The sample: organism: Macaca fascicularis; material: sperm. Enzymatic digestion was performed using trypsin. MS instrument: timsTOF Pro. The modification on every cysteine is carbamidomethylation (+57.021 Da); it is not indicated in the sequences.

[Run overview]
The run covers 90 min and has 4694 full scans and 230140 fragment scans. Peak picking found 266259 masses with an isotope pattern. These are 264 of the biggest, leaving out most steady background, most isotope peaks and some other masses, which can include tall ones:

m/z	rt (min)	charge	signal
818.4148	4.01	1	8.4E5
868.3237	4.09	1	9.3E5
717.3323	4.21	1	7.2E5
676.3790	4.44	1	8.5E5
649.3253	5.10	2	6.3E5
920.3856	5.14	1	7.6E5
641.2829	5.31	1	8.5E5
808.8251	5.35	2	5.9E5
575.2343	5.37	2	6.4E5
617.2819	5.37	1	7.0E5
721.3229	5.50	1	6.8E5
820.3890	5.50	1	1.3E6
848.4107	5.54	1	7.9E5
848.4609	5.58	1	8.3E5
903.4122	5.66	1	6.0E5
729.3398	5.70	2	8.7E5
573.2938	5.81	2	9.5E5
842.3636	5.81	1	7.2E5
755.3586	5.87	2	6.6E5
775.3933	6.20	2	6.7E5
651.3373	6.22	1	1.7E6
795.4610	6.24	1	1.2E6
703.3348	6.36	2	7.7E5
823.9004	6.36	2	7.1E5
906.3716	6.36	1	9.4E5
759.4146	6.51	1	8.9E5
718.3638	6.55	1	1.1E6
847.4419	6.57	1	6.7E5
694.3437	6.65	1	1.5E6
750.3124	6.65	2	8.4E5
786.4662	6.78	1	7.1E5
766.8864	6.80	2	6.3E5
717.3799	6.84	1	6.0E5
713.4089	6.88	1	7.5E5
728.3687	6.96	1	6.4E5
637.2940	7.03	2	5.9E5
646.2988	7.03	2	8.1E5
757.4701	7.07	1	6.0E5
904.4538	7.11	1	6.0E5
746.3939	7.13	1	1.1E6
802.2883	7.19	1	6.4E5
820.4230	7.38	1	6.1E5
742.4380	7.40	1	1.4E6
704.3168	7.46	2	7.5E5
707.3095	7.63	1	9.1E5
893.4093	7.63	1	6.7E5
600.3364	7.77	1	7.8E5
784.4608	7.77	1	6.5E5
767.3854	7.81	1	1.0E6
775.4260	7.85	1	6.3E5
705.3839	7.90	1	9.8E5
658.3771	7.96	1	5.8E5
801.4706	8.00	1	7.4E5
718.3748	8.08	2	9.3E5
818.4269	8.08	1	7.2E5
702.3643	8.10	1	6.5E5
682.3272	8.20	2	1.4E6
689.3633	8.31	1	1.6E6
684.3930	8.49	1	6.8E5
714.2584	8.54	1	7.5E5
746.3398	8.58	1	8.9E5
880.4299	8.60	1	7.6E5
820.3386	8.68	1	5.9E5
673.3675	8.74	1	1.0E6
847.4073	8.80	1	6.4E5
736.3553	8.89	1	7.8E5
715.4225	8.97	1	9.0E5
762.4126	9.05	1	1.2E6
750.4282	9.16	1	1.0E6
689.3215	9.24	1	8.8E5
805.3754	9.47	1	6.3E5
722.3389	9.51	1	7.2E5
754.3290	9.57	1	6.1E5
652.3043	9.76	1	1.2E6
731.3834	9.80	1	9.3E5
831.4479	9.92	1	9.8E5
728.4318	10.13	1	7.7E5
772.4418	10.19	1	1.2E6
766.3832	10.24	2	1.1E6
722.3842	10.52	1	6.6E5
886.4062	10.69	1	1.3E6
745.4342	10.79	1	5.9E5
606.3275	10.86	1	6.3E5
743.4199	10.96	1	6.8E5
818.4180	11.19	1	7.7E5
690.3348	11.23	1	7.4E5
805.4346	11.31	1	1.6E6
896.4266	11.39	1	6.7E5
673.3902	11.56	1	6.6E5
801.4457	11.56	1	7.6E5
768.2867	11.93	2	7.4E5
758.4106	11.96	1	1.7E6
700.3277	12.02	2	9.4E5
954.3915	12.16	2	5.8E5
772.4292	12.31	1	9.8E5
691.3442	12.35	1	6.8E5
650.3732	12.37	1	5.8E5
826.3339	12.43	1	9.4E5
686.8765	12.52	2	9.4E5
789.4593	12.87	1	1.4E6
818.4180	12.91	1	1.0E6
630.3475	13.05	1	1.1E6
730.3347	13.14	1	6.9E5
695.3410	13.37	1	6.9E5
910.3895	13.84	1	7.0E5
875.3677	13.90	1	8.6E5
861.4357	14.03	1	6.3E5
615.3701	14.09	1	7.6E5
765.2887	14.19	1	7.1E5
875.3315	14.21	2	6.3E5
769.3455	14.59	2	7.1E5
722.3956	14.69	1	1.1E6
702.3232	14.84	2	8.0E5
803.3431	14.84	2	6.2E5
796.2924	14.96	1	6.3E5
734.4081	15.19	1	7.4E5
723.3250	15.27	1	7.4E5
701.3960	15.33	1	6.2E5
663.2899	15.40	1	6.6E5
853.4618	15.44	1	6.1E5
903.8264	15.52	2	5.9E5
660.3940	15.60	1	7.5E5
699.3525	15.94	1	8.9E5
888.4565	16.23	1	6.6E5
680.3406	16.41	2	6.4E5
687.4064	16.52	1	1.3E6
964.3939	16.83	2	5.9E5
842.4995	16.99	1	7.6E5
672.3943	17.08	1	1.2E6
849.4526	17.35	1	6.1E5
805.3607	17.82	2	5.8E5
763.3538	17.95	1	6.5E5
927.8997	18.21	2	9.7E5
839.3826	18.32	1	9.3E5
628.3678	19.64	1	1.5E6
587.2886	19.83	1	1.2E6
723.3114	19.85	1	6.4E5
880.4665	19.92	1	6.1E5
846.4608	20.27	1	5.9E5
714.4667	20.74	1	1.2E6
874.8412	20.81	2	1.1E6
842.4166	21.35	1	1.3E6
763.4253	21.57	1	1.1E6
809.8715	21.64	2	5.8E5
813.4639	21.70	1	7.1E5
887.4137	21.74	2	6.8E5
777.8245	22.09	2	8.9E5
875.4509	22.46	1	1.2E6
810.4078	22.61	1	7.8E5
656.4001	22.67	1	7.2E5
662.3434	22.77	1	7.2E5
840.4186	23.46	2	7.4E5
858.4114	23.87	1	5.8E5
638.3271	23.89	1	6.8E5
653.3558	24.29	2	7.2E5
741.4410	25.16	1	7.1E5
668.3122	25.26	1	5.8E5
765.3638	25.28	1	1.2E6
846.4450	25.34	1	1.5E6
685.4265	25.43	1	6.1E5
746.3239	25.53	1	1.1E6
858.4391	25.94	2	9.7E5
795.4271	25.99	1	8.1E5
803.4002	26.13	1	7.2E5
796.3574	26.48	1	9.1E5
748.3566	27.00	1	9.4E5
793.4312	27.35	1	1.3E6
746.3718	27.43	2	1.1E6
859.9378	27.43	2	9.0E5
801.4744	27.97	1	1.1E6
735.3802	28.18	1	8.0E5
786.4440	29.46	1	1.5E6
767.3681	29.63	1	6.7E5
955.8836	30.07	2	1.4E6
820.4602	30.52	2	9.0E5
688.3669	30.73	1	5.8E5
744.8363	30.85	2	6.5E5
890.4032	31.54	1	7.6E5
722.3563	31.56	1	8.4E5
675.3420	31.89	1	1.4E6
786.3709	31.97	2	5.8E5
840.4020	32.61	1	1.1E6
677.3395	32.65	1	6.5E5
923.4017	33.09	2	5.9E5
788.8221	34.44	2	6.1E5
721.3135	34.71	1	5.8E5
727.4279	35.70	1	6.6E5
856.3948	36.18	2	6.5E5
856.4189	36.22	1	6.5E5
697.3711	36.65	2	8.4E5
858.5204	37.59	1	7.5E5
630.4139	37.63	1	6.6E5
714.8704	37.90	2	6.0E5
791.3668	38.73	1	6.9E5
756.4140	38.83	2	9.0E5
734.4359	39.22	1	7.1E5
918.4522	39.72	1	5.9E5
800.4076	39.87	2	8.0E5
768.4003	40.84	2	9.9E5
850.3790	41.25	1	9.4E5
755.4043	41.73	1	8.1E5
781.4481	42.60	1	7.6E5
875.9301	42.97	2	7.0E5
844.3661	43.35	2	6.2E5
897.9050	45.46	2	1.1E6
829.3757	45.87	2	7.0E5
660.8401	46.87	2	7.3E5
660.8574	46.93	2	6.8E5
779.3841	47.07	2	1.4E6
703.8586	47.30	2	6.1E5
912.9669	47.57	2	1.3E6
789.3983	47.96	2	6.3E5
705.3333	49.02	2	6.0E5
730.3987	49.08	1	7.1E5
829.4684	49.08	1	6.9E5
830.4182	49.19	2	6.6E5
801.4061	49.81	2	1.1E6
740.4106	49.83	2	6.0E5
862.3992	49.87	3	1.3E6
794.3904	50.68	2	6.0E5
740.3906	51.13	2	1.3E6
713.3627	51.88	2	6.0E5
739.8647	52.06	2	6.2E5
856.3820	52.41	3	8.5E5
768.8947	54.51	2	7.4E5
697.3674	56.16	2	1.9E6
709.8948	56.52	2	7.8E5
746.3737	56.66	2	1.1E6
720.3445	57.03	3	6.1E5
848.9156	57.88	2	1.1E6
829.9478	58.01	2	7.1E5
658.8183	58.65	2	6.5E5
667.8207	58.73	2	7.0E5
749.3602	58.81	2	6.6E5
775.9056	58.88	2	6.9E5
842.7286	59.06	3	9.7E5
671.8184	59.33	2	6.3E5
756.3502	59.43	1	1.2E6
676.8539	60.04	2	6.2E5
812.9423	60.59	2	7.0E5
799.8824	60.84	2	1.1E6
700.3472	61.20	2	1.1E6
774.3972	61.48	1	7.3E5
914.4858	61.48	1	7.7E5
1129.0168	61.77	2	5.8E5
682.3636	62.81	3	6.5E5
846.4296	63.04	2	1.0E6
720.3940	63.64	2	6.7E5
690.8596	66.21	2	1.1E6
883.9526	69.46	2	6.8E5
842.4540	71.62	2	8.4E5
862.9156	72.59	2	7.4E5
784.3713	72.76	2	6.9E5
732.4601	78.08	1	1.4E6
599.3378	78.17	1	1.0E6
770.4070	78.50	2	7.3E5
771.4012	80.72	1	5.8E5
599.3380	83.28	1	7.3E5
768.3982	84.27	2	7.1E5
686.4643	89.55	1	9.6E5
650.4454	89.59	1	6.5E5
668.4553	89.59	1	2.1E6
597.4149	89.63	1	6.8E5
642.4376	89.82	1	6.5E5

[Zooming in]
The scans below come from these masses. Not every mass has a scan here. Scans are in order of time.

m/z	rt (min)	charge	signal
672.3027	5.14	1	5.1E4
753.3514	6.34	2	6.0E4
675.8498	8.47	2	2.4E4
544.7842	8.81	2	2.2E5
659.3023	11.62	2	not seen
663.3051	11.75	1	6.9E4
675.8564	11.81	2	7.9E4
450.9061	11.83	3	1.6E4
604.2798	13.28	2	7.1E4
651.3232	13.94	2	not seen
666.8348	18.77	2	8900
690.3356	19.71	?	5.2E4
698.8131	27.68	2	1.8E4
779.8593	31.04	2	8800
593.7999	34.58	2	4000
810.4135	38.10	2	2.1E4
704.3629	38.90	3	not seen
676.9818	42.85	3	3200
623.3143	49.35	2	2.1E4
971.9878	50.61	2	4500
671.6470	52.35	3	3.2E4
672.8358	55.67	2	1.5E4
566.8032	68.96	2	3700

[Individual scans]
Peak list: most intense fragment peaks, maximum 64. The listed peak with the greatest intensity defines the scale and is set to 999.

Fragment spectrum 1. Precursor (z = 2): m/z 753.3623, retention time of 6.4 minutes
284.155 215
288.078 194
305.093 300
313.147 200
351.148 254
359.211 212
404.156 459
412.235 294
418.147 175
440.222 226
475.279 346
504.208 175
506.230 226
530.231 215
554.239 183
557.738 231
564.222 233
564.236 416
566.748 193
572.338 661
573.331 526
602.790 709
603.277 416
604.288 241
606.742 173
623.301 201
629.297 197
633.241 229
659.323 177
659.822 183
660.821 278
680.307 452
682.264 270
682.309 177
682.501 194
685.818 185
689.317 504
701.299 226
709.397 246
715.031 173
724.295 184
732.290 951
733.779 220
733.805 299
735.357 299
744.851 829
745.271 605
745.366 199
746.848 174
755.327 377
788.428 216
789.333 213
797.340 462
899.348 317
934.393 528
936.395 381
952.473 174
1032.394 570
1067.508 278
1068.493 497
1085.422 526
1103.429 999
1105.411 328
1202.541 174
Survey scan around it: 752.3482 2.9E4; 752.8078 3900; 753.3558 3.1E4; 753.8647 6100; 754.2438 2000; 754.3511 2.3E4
Marked peaks:
| m/z | ion |
|---|---|
| 475.279 | y4 |
| 572.338 | y5 +P |
| 709.397 | y6 +H |
| 952.473 | y8 +QD |
| 1067.508 | y9 +D |
| 602.790 | y10++ +H |
| 659.323 | y11++ +L |
| 682.309 | b6 |
| 797.340 | b7 +D |
| 934.393 | b8 +H |
| 566.748 | b10++ +PT |
| 623.301 | b11++ +L |
| 680.307 | b12++ +N |
| 284.155 | b3-H2O |
| 557.738 | b10-H2O++ |
| 744.851 | parent-NH3++ |
| 659.822 | y11++ isotope |
Potential peptides:
1) TSLHDQDHPTLNK (confidence 99%)

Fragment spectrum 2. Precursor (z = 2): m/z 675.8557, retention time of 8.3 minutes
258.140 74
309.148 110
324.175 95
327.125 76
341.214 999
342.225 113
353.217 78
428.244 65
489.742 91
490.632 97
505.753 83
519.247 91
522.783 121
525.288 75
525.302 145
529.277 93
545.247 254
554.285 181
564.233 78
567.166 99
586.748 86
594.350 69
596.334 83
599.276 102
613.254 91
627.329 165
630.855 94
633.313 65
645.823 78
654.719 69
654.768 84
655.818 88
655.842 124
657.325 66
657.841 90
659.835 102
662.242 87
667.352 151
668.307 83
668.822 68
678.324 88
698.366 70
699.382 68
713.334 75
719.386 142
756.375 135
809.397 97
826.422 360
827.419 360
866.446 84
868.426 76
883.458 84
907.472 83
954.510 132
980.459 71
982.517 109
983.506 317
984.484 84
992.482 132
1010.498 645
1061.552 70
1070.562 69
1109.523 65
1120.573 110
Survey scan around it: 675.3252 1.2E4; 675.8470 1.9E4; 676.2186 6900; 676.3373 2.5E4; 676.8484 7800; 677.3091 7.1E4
Marked peaks:
| m/z | ion |
|---|---|
| 341.214 | y3 +PPK |
| 428.244 | y4 +S |
| 525.302 | y5 +P |
| 596.334 | y6 +A |
| 545.247 | b4 |
| 826.422 | b7 +PLA |
| 1010.498 | b9 +PS |
| 505.753 | b9++ |
| 554.285 | b10++ +P |
| 809.397 | b7-NH3 |
| 992.482 | b9-H2O |
| 667.352 | parent-NH3++ |
| 827.419 | b7 isotope |
Potential peptides:
1) LCDRPLAPSPPK (confidence 99%)

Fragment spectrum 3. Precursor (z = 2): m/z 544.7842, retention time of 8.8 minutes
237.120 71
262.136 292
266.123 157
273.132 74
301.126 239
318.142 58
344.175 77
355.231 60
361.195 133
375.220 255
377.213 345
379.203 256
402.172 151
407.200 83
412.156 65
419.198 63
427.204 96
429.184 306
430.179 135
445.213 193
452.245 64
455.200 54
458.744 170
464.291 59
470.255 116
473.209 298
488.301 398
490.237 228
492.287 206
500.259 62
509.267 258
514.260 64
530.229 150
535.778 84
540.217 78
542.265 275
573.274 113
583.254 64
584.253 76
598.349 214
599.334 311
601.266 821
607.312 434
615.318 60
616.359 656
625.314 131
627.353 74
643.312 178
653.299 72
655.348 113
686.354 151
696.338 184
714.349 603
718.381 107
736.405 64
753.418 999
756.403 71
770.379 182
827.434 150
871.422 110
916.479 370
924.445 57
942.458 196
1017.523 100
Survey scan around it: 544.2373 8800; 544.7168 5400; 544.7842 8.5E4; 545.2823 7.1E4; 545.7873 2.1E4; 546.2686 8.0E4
Marked peaks:
| m/z | ion |
|---|---|
| 262.136 | y2 +DK |
| 375.220 | y3 +I |
| 488.301 | y4 +L |
| 599.334 | y5 +E[-18.0106] |
| 490.237 | b4 |
| 601.266 | b5 +E[-18.0106] |
| 714.349 | b6 +L |
| 827.434 | b7 +I |
| 942.458 | b8 +D |
| 473.209 | b4-NH3 |
| 583.254 | b5-H2O |
| 696.338 | b6-H2O |
| 924.445 | b8-H2O |
| 573.274 | a5 |
| 686.354 | a6 |
| 535.778 | parent-H2O++ |
Potential peptides:
1) SM[+15.9949]VRE[-18.0106]LIDK (confidence 70%)
2) S[-18.0106]M[+15.9949]VRELIDK (confidence 15%)
The site of the modification is ambiguous.

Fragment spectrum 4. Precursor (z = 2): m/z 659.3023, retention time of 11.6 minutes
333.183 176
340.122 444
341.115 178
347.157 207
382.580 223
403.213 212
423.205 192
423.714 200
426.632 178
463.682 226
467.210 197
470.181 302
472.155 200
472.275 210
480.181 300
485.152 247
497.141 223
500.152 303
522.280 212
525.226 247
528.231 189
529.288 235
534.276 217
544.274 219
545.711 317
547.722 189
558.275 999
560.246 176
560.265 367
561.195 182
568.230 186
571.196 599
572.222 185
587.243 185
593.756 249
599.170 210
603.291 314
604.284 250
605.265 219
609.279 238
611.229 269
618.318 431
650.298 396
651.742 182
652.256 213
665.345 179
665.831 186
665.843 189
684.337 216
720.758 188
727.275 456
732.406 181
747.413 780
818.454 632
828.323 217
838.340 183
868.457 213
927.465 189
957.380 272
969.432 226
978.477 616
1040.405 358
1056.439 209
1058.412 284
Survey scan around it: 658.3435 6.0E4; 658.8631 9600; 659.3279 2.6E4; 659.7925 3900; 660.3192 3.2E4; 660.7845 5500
Marked peaks:
| m/z | ion |
|---|---|
| 747.413 | y7 |
| 818.454 | y8 +A |
| 978.477 | y9 +C |
| 558.275 | y10++ +H |
| 340.122 | b3 +DSH |
| 500.152 | b4 +C |
| 727.275 | b7 +AGV |
| 828.323 | b8 +T |
| 1058.412 | b10 +ET |
| 472.275 | y4-H2O |
| 470.181 | b9-H2O++ |
| 1040.405 | b10-H2O |
| 472.155 | a4 |
| 650.298 | parent-H2O++ |
Potential peptides:
1) DSHCAGVTETLK (confidence 99%)

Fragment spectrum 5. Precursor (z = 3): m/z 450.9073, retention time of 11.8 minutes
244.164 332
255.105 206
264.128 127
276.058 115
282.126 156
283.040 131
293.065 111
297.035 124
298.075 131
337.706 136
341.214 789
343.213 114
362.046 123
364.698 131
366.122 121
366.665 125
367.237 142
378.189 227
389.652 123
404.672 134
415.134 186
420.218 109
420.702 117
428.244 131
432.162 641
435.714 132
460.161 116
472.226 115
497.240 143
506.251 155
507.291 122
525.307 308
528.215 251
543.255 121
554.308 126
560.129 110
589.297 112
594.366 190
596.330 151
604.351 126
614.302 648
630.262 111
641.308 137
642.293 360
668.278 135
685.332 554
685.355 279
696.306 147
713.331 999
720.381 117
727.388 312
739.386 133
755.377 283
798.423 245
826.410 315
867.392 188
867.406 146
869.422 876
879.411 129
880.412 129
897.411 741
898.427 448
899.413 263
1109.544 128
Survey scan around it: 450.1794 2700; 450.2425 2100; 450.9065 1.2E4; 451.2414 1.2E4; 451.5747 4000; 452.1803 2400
Same neutral mass as scan 2, in a different charge state, but 3 min later. Shared peaks include scan 2's b7, y3, y4 and y6.
Marked peaks:
| m/z | ion |
|---|---|
| 244.164 | y2 +PK |
| 341.214 | y3 +P |
| 428.244 | y4 +S |
| 596.330 | y6 +AP |
| 642.293 | b5 |
| 755.377 | b6 +L |
| 378.189 | b6++ |
| 826.410 | b7 +A |
| 507.291 | y5-H2O |
| 528.215 | b4-NH3 |
| 497.240 | b9-NH3++ |
| 614.302 | a5 |
| 798.423 | a7 |
| 432.162 | int. CDR |
Potential peptides:
1) LCDRPLAPSPPK (confidence 99%)

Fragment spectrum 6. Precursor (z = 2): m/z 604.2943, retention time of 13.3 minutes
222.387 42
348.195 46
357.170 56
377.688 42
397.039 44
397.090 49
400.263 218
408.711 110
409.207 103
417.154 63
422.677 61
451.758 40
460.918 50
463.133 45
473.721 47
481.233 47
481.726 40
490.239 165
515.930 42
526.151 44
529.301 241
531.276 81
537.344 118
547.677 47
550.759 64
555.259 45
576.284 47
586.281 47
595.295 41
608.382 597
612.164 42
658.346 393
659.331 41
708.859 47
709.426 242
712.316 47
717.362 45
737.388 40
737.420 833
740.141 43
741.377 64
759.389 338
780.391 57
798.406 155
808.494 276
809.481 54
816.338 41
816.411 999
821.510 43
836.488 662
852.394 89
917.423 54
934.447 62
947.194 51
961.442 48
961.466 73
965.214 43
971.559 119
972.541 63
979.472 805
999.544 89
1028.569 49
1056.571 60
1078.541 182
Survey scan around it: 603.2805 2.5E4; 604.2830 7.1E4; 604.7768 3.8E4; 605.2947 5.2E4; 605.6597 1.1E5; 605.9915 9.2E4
Marked peaks:
| m/z | ion |
|---|---|
| 400.263 | y3 +KPR |
| 529.301 | y4 +E |
| 658.346 | y5 +E |
| 759.389 | y6 +T |
| 816.411 | y7 +G |
| 408.711 | y7++ |
| 979.472 | y8 +Y |
| 490.239 | y8++ |
| 1078.541 | y9 +V |
| 741.377 | y6-H2O |
| 798.406 | y7-H2O |
| 961.466 | y8-H2O |
| 481.233 | y8-H2O++ |
| 481.726 | y8-NH3++ |
| 595.295 | parent-H2O++ |
| 417.154 | int. GTEE |
Potential peptides:
1) EVYGTEEKPR (confidence 99%)

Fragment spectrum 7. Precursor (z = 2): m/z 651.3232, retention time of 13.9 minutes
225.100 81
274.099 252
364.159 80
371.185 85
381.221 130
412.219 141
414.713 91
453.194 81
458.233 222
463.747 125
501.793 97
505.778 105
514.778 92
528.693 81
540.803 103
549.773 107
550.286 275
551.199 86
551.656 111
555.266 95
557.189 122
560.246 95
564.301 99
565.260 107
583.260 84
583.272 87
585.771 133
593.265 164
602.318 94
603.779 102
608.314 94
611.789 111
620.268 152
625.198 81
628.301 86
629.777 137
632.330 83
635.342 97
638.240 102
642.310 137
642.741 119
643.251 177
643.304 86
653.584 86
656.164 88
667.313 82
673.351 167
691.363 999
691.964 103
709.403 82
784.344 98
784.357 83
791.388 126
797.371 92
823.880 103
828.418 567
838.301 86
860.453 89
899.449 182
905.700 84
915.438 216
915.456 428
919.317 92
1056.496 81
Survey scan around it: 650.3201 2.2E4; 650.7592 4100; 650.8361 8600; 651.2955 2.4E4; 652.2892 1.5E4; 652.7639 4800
Marked peaks:
| m/z | ion |
|---|---|
| 691.363 | y7 |
| 828.418 | y8 +H |
| 414.713 | y8++ |
| 915.456 | y9 +S |
| 458.233 | y9++ |
| 514.778 | y10++ +I |
| 550.286 | y11++ +A |
| 274.099 | b3 +SDA |
| 673.351 | y7-H2O |
| 593.265 | b6-H2O |
| 642.310 | parent-H2O++ |
Potential peptides:
1) SDAISHGASTSLR (confidence 80%)

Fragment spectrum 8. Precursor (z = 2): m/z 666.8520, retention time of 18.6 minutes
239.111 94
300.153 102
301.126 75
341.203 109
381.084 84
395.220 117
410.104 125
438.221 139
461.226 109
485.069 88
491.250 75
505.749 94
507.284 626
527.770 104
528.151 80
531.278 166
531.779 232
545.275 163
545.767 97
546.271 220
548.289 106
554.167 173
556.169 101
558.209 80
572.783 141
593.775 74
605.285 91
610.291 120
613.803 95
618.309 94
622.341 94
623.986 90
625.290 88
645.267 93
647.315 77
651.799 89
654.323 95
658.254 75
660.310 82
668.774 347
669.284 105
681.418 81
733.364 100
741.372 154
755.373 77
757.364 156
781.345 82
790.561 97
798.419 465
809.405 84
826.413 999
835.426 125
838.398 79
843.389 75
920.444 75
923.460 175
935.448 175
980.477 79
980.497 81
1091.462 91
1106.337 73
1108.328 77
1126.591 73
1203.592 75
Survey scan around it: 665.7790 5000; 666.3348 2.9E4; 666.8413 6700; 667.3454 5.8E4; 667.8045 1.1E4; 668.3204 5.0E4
Marked peaks: nothing assigned
Potential peptides: no reliable match

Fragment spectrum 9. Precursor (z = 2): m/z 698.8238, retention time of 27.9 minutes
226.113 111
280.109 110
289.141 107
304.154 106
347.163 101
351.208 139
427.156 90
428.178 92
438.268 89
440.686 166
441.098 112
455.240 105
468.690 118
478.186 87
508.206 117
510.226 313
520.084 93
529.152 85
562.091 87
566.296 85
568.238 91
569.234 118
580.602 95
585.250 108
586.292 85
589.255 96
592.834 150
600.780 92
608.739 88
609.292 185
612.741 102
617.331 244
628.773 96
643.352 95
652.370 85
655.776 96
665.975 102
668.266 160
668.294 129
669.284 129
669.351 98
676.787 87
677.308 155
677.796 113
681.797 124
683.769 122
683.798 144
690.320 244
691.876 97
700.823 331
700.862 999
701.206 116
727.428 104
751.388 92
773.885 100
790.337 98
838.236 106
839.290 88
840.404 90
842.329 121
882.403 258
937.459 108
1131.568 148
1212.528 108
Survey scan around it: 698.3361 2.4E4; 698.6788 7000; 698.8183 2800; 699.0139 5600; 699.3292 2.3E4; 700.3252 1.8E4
Marked peaks:
| m/z | ion |
|---|---|
| 347.163 | y3 +DGR |
| 510.226 | y4 +Y |
| 609.292 | y5 +V |
| 882.403 | y7 +CL |
Potential peptides:
1) ALNDTCLVYDGR (confidence 90%)

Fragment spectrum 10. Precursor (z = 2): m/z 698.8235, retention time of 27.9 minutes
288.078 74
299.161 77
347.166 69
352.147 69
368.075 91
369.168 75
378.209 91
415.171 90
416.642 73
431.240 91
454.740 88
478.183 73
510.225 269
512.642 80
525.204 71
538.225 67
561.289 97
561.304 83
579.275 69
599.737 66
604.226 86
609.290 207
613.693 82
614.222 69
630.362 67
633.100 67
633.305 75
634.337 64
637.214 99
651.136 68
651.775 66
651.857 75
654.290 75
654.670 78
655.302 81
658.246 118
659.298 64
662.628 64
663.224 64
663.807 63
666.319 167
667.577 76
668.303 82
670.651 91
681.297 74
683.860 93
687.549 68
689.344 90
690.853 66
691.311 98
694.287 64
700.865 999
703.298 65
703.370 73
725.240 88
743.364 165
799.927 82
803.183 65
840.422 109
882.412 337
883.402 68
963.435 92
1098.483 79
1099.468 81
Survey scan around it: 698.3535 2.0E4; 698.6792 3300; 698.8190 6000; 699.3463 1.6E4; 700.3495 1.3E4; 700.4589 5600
Same precursor as scan 9 and at about the same time. Shared peaks include that scan's y3, y4, y5 and y7.
Marked peaks:
| m/z | ion |
|---|---|
| 347.166 | y3 +DGR |
| 510.225 | y4 +Y |
| 609.290 | y5 +V |
| 882.412 | y7 +CL |
| 1098.483 | y9 +DT |
| 658.246 | b6-NH3 |
Potential peptides:
1) ALNDTCLVYDGR (confidence 90%)

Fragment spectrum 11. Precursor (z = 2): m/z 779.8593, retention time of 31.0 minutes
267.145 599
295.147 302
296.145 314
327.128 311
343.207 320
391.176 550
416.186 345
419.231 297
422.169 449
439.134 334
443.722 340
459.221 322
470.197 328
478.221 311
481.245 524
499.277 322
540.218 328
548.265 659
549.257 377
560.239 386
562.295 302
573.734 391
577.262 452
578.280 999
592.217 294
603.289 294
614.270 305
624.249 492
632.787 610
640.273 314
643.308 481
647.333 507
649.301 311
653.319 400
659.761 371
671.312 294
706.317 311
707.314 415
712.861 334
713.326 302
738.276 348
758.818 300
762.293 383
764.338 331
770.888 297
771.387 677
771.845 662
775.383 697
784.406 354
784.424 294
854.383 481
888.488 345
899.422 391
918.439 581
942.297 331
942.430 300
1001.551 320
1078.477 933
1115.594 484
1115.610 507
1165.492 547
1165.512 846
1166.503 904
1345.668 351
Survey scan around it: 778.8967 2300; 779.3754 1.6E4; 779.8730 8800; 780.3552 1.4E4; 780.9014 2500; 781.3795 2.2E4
Marked peaks:
| m/z | ion |
|---|---|
| 391.176 | y3 +DEK |
| 918.439 | y8 |
| 1078.477 | y9 +C |
| 1165.512 | y10 +S |
| 632.787 | y11++ +V |
| 706.317 | y12++ +F |
| 295.147 | b2 +FF |
| 481.245 | b4 +VS |
| 854.383 | b7 +CNV |
| 738.276 | b6-NH3 |
| 267.145 | a2 |
Potential peptides:
1) FFVSCNVQSVDEK (confidence 99%)
Probably mixed in: VNTENLLQVENTGK (2+, m/z 779.90): y5 548.265, y6 647.333, y9 1001.551, y10 1115.594

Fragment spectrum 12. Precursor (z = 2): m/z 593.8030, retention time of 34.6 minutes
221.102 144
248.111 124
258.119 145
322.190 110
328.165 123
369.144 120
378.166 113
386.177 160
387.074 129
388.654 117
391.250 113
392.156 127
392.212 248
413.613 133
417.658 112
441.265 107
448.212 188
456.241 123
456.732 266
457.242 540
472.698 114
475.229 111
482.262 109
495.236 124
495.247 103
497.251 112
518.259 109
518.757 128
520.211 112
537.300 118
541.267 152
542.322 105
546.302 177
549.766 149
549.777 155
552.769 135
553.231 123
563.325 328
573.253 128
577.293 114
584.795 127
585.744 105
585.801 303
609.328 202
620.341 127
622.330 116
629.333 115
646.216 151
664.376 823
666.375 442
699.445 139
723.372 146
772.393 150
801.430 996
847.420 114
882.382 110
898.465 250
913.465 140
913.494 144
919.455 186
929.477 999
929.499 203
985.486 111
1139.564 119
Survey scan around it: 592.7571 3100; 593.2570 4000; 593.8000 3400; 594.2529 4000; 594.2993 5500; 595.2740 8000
Marked peaks:
| m/z | ion |
|---|---|
| 322.190 | y2 +FR |
| 563.325 | y4 +QL |
| 664.376 | y5 +T |
| 801.430 | y6 +H |
| 929.499 | y7 +Q |
| 258.119 | b2 +AW |
| 386.177 | b3 +Q |
| 546.302 | y4-NH3 |
| 392.212 | y6-H2O++ |
| 456.241 | y7-H2O++ |
| 456.732 | y7-NH3++ |
| 549.777 | y8-NH3++ |
| 847.420 | b7-H2O |
| 584.795 | parent-H2O++ |
Potential peptides:
1) AWQHTQLFR (confidence 98%)

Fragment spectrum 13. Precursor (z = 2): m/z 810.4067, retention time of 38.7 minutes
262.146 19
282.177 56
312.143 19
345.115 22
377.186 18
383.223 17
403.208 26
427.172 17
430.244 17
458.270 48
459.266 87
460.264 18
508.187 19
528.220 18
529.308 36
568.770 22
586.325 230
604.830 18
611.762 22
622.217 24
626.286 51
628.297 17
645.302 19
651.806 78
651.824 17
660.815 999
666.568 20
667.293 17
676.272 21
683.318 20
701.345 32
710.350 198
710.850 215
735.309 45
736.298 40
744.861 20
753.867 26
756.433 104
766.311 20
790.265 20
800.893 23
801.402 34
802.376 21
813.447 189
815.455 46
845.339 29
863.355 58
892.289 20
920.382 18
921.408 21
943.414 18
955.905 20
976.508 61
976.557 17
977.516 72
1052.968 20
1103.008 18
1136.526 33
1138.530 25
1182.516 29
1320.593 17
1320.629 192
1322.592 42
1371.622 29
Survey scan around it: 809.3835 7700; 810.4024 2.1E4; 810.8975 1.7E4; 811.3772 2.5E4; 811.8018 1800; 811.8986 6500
Marked peaks:
| m/z | ion |
|---|---|
| 262.146 | y2 +SR |
| 458.270 | y4 +PV |
| 529.308 | y5 +A |
| 586.325 | y6 +G |
| 756.433 | y8 +GI |
| 813.447 | y9 +G |
| 976.508 | y10 +Y |
| 1136.526 | y11 +C |
| 568.770 | y11++ |
| 1320.629 | y13 +PS |
| 660.815 | y13++ |
| 710.350 | y14++ +V |
| 753.867 | y15++ +S |
| 921.408 | b9 |
| 651.824 | y13-H2O++ |
| 701.345 | y14-H2O++ |
| 744.861 | y15-H2O++ |
| 282.177 | b3-H2O |
| 626.286 | b6-H2O |
| 801.402 | parent-H2O++ |
| 710.850 | y14++ isotope |
| 977.516 | y10 isotope |
Potential peptides:
1) ISVPSCYGGIGAPVSR (confidence 99%)

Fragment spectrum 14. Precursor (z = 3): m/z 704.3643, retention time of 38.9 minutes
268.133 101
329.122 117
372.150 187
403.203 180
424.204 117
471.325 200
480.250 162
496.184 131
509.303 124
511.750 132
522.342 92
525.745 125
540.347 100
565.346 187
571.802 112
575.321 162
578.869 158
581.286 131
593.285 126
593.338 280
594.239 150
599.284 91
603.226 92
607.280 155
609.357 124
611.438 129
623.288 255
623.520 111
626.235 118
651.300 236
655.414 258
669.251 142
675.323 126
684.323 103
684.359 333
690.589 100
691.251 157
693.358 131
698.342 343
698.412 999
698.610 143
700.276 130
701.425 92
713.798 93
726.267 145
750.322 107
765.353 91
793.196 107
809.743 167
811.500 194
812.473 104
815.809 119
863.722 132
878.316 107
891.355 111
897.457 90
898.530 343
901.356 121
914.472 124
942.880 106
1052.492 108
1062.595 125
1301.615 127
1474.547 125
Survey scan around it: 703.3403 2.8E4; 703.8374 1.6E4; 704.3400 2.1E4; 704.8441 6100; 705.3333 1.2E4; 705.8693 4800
Marked peaks:
| m/z | ion |
|---|---|
| 698.412 | y6 |
| 811.500 | y7 +L |
| 898.530 | y8 +S |
| 480.250 | b4 |
| 593.338 | b5 +L |
| 525.745 | b9++ |
| 607.280 | b10++ +Y |
| 268.133 | b2-H2O |
| 575.321 | b5-H2O |
| 698.342 | b12-H2O++ |
| 329.122 | int. PAC |
Potential peptides:
1) ERPPLPACEYSLPSPK[+43.0058]VK (confidence 25%)
2) ERPPLPACEYSLPSPKVK[+43.0058] (confidence 5%)
The site of the modification is ambiguous.

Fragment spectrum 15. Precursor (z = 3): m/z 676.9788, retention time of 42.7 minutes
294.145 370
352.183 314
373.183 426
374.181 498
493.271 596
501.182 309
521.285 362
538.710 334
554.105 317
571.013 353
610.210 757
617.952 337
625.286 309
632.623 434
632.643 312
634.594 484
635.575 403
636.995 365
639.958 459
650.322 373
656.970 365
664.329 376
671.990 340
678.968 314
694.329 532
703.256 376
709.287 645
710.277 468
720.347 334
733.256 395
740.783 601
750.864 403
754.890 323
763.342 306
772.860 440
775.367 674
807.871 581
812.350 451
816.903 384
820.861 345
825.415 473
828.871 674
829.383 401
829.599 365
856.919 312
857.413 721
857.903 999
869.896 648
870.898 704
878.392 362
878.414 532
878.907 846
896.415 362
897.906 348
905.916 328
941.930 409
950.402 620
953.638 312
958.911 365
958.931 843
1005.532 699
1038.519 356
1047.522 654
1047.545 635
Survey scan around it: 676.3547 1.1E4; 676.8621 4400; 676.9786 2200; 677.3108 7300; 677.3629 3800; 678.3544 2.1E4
Marked peaks: nothing assigned
Potential peptides: no confident match

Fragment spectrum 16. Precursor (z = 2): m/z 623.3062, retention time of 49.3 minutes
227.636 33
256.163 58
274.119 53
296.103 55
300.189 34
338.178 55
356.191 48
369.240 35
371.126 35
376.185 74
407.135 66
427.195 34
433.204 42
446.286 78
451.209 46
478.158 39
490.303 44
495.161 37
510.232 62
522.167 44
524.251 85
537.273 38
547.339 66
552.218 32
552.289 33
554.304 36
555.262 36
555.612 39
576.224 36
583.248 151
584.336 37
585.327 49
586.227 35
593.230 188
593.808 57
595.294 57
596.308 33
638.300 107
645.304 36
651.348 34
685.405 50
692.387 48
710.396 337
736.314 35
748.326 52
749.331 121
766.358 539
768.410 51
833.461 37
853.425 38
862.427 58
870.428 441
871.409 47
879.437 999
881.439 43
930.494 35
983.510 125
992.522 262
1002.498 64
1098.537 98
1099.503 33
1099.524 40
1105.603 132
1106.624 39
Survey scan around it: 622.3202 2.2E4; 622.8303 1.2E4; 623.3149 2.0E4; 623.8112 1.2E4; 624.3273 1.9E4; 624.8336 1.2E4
Marked peaks:
| m/z | ion |
|---|---|
| 547.339 | y5 |
| 710.396 | y6 +Y |
| 870.428 | y7 +C |
| 983.510 | y8 +I |
| 1098.537 | y9 +D |
| 376.185 | b3 +FDI |
| 1099.503 | b9 |
| 692.387 | y6-H2O |
| 300.189 | int. SVL |
Potential peptides:
1) FDICYTSVLK (confidence 99%)

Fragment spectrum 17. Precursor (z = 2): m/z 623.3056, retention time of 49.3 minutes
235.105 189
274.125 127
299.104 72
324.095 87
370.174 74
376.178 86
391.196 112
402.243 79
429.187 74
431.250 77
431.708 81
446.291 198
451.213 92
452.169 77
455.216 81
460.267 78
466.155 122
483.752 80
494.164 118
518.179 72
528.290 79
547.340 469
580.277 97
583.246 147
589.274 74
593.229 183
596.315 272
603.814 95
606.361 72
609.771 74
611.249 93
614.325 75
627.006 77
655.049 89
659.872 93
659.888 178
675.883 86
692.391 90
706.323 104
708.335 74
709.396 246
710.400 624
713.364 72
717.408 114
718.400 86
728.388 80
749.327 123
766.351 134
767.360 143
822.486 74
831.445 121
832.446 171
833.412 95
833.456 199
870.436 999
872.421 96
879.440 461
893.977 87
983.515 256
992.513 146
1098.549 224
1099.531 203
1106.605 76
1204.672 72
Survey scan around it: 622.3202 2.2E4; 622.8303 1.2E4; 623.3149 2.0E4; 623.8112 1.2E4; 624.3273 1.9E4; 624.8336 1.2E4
The same precursor as scan 16 and at about the same time. Recurring here: that scan's b3, y5, y6, y7, y8 and y9.
Marked peaks:
| m/z | ion |
|---|---|
| 446.291 | y4 |
| 547.340 | y5 +T |
| 710.400 | y6 +Y |
| 870.436 | y7 +C |
| 983.515 | y8 +I |
| 1098.549 | y9 +D |
| 376.178 | b3 +FDI |
| 1099.531 | b9 |
| 692.391 | y6-H2O |
| 483.752 | y8-NH3++ |
| 235.105 | a2 |
| 451.213 | int. YTSV |
Potential peptides:
1) FDICYTSVLK (confidence 99%)

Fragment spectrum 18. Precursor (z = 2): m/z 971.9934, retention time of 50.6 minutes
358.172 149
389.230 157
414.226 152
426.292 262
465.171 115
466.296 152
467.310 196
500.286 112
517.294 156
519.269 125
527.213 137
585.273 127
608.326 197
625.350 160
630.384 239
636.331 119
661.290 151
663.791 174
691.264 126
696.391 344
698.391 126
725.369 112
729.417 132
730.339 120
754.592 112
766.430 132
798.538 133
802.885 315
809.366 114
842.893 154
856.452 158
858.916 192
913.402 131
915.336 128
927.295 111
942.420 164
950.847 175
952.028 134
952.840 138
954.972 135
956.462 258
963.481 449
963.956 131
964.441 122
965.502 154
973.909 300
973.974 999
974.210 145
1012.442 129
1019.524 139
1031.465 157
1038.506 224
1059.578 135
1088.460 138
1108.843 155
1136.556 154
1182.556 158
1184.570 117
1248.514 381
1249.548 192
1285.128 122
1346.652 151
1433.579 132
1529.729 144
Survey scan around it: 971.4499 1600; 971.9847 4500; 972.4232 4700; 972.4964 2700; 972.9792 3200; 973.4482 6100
Marked peaks:
| m/z | ion |
|---|---|
| 517.294 | y4 |
| 630.384 | y5 +L |
| 858.916 | y15++ |
| 1182.556 | b11 |
| 963.481 | parent-NH3++ |
Potential peptides:
1) ILNLGNEGNQEMLQEIK (confidence 90%)

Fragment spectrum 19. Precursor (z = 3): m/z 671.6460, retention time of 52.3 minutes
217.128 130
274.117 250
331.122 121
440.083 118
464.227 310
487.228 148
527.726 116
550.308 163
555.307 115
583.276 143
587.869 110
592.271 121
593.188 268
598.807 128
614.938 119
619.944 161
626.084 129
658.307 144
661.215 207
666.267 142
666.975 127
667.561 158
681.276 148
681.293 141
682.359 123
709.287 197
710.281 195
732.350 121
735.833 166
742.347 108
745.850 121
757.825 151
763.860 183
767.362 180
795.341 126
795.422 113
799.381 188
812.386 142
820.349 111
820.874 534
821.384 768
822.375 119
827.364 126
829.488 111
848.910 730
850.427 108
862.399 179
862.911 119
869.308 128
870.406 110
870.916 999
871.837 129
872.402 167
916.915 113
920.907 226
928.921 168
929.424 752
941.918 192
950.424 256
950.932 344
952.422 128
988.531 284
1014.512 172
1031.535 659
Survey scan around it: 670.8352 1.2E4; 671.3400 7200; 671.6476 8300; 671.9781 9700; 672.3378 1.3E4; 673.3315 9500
Marked peaks:
| m/z | ion |
|---|---|
| 464.227 | y3 +WMK |
| 1031.535 | y7 |
| 763.860 | y12++ |
| 820.874 | y13++ +N |
| 870.406 | y14++ +V |
| 950.424 | y15++ +C |
| 274.117 | b2 +IC |
| 487.228 | b4 +VN |
| 1014.512 | y7-NH3 |
| 941.918 | y15-NH3++ |
| 681.293 | b12-NH3++ |
| 950.932 | y15++ isotope |
Potential peptides:
1) ICVNGDDAHPLWK[+43.0058]WMK (confidence 35%)

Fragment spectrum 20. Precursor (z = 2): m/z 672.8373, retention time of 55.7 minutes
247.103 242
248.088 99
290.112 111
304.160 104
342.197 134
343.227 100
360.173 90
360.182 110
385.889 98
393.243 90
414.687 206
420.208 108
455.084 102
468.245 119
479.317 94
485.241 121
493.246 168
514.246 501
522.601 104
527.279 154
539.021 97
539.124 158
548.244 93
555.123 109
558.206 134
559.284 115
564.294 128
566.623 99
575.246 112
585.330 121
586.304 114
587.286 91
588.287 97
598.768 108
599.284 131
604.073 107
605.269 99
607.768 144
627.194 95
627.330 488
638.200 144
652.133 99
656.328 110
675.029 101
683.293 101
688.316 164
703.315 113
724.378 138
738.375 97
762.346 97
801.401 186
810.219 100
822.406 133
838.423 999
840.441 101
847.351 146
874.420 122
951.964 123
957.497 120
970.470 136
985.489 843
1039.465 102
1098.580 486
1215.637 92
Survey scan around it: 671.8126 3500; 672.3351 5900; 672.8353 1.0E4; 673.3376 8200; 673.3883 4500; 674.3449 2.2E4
Marked peaks:
| m/z | ion |
|---|---|
| 247.103 | y2 +NN |
| 360.182 | y3 +I |
| 627.330 | b6 |
| 724.378 | b7 +P |
| 838.423 | b8 +N |
| 985.489 | b9 +F |
| 1098.580 | b10 +I |
| 393.243 | b4-H2O |
| 957.497 | a9 |
| 514.246 | int. PSITD |
Potential peptides:
1) IPSITDPNFINN (confidence 60%)

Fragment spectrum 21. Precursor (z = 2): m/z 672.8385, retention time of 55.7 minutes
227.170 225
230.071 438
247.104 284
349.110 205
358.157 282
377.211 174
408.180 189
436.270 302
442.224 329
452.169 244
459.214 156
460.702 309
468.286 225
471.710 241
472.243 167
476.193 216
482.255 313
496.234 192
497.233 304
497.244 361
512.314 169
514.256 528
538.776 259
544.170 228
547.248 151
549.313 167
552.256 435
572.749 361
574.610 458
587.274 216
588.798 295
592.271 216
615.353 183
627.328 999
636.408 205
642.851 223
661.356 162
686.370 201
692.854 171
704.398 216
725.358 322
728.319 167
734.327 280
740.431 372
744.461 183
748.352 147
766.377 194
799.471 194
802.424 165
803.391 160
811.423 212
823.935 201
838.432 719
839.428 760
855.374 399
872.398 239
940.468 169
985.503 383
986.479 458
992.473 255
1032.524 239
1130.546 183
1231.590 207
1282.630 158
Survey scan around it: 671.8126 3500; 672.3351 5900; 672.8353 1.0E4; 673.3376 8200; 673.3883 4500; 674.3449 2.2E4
Marked peaks:
| m/z | ion |
|---|---|
| 247.104 | y2 +NN |
| 1231.590 | y11 |
| 512.314 | b5 |
| 627.328 | b6 +D |
| 838.432 | b8 +PN |
| 985.503 | b9 +F |
| 839.428 | b8 isotope |
Potential peptides:
1) IPSITDPNFINN (confidence 99%)

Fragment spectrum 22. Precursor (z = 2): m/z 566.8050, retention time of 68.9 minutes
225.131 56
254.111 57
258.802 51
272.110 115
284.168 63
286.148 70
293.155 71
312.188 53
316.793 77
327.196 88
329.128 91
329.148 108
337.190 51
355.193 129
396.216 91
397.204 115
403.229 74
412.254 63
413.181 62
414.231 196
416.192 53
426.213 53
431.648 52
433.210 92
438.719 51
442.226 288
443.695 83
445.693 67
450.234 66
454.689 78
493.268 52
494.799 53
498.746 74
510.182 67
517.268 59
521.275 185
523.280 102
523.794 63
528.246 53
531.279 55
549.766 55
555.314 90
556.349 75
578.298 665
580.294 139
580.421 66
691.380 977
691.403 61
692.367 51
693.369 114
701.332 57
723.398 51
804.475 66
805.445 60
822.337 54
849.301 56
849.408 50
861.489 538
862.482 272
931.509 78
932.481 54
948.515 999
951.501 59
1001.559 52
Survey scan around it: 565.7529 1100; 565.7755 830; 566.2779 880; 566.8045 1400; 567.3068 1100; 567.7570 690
Marked peaks:
| m/z | ion |
|---|---|
| 450.234 | y3 +FQR |
| 521.275 | y4 +A |
| 578.298 | y5 +G |
| 691.380 | y6 +L |
| 804.475 | y7 +I |
| 861.489 | y8 +G |
| 948.515 | y9 +S |
| 523.280 | y10++ +P |
| 329.148 | b4 |
| 442.226 | b5 +I |
| 555.314 | b6 +L |
| 286.148 | y2-NH3 |
| 433.210 | y3-NH3 |
| 931.509 | y9-NH3 |
| 254.111 | b3-H2O |
| 414.231 | a5 |
| 355.193 | int. PSGI |
Potential peptides:
1) SPSGILGAFQR (confidence 99%)

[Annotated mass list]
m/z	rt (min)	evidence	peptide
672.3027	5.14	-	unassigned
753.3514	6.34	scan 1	TSLHDQDHPTLNK
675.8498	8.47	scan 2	LCDRPLAPSPPK
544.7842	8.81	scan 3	SM[+15.9949]VRE[-18.0106]LIDK (site uncertain)
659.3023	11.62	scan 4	DSHCAGVTETLK
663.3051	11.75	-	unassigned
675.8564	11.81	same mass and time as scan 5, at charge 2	LCDRPLAPSPPK
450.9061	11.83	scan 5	LCDRPLAPSPPK
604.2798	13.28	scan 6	EVYGTEEKPR
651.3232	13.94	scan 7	SDAISHGASTSLR (uncertain)
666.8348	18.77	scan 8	unassigned
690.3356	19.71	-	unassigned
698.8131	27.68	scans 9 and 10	ALNDTCLVYDGR
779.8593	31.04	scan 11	FFVSCNVQSVDEK
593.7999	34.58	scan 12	AWQHTQLFR
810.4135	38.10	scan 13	ISVPSCYGGIGAPVSR
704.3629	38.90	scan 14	ERPPLPACEYSLPSPK[+43.0058]VK (only a guess)
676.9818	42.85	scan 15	unassigned
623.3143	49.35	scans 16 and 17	FDICYTSVLK
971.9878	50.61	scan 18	ILNLGNEGNQEMLQEIK
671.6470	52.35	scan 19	ICVNGDDAHPLWK[+43.0058]WMK (only a guess)
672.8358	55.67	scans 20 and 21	IPSITDPNFINN
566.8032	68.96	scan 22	SPSGILGAFQR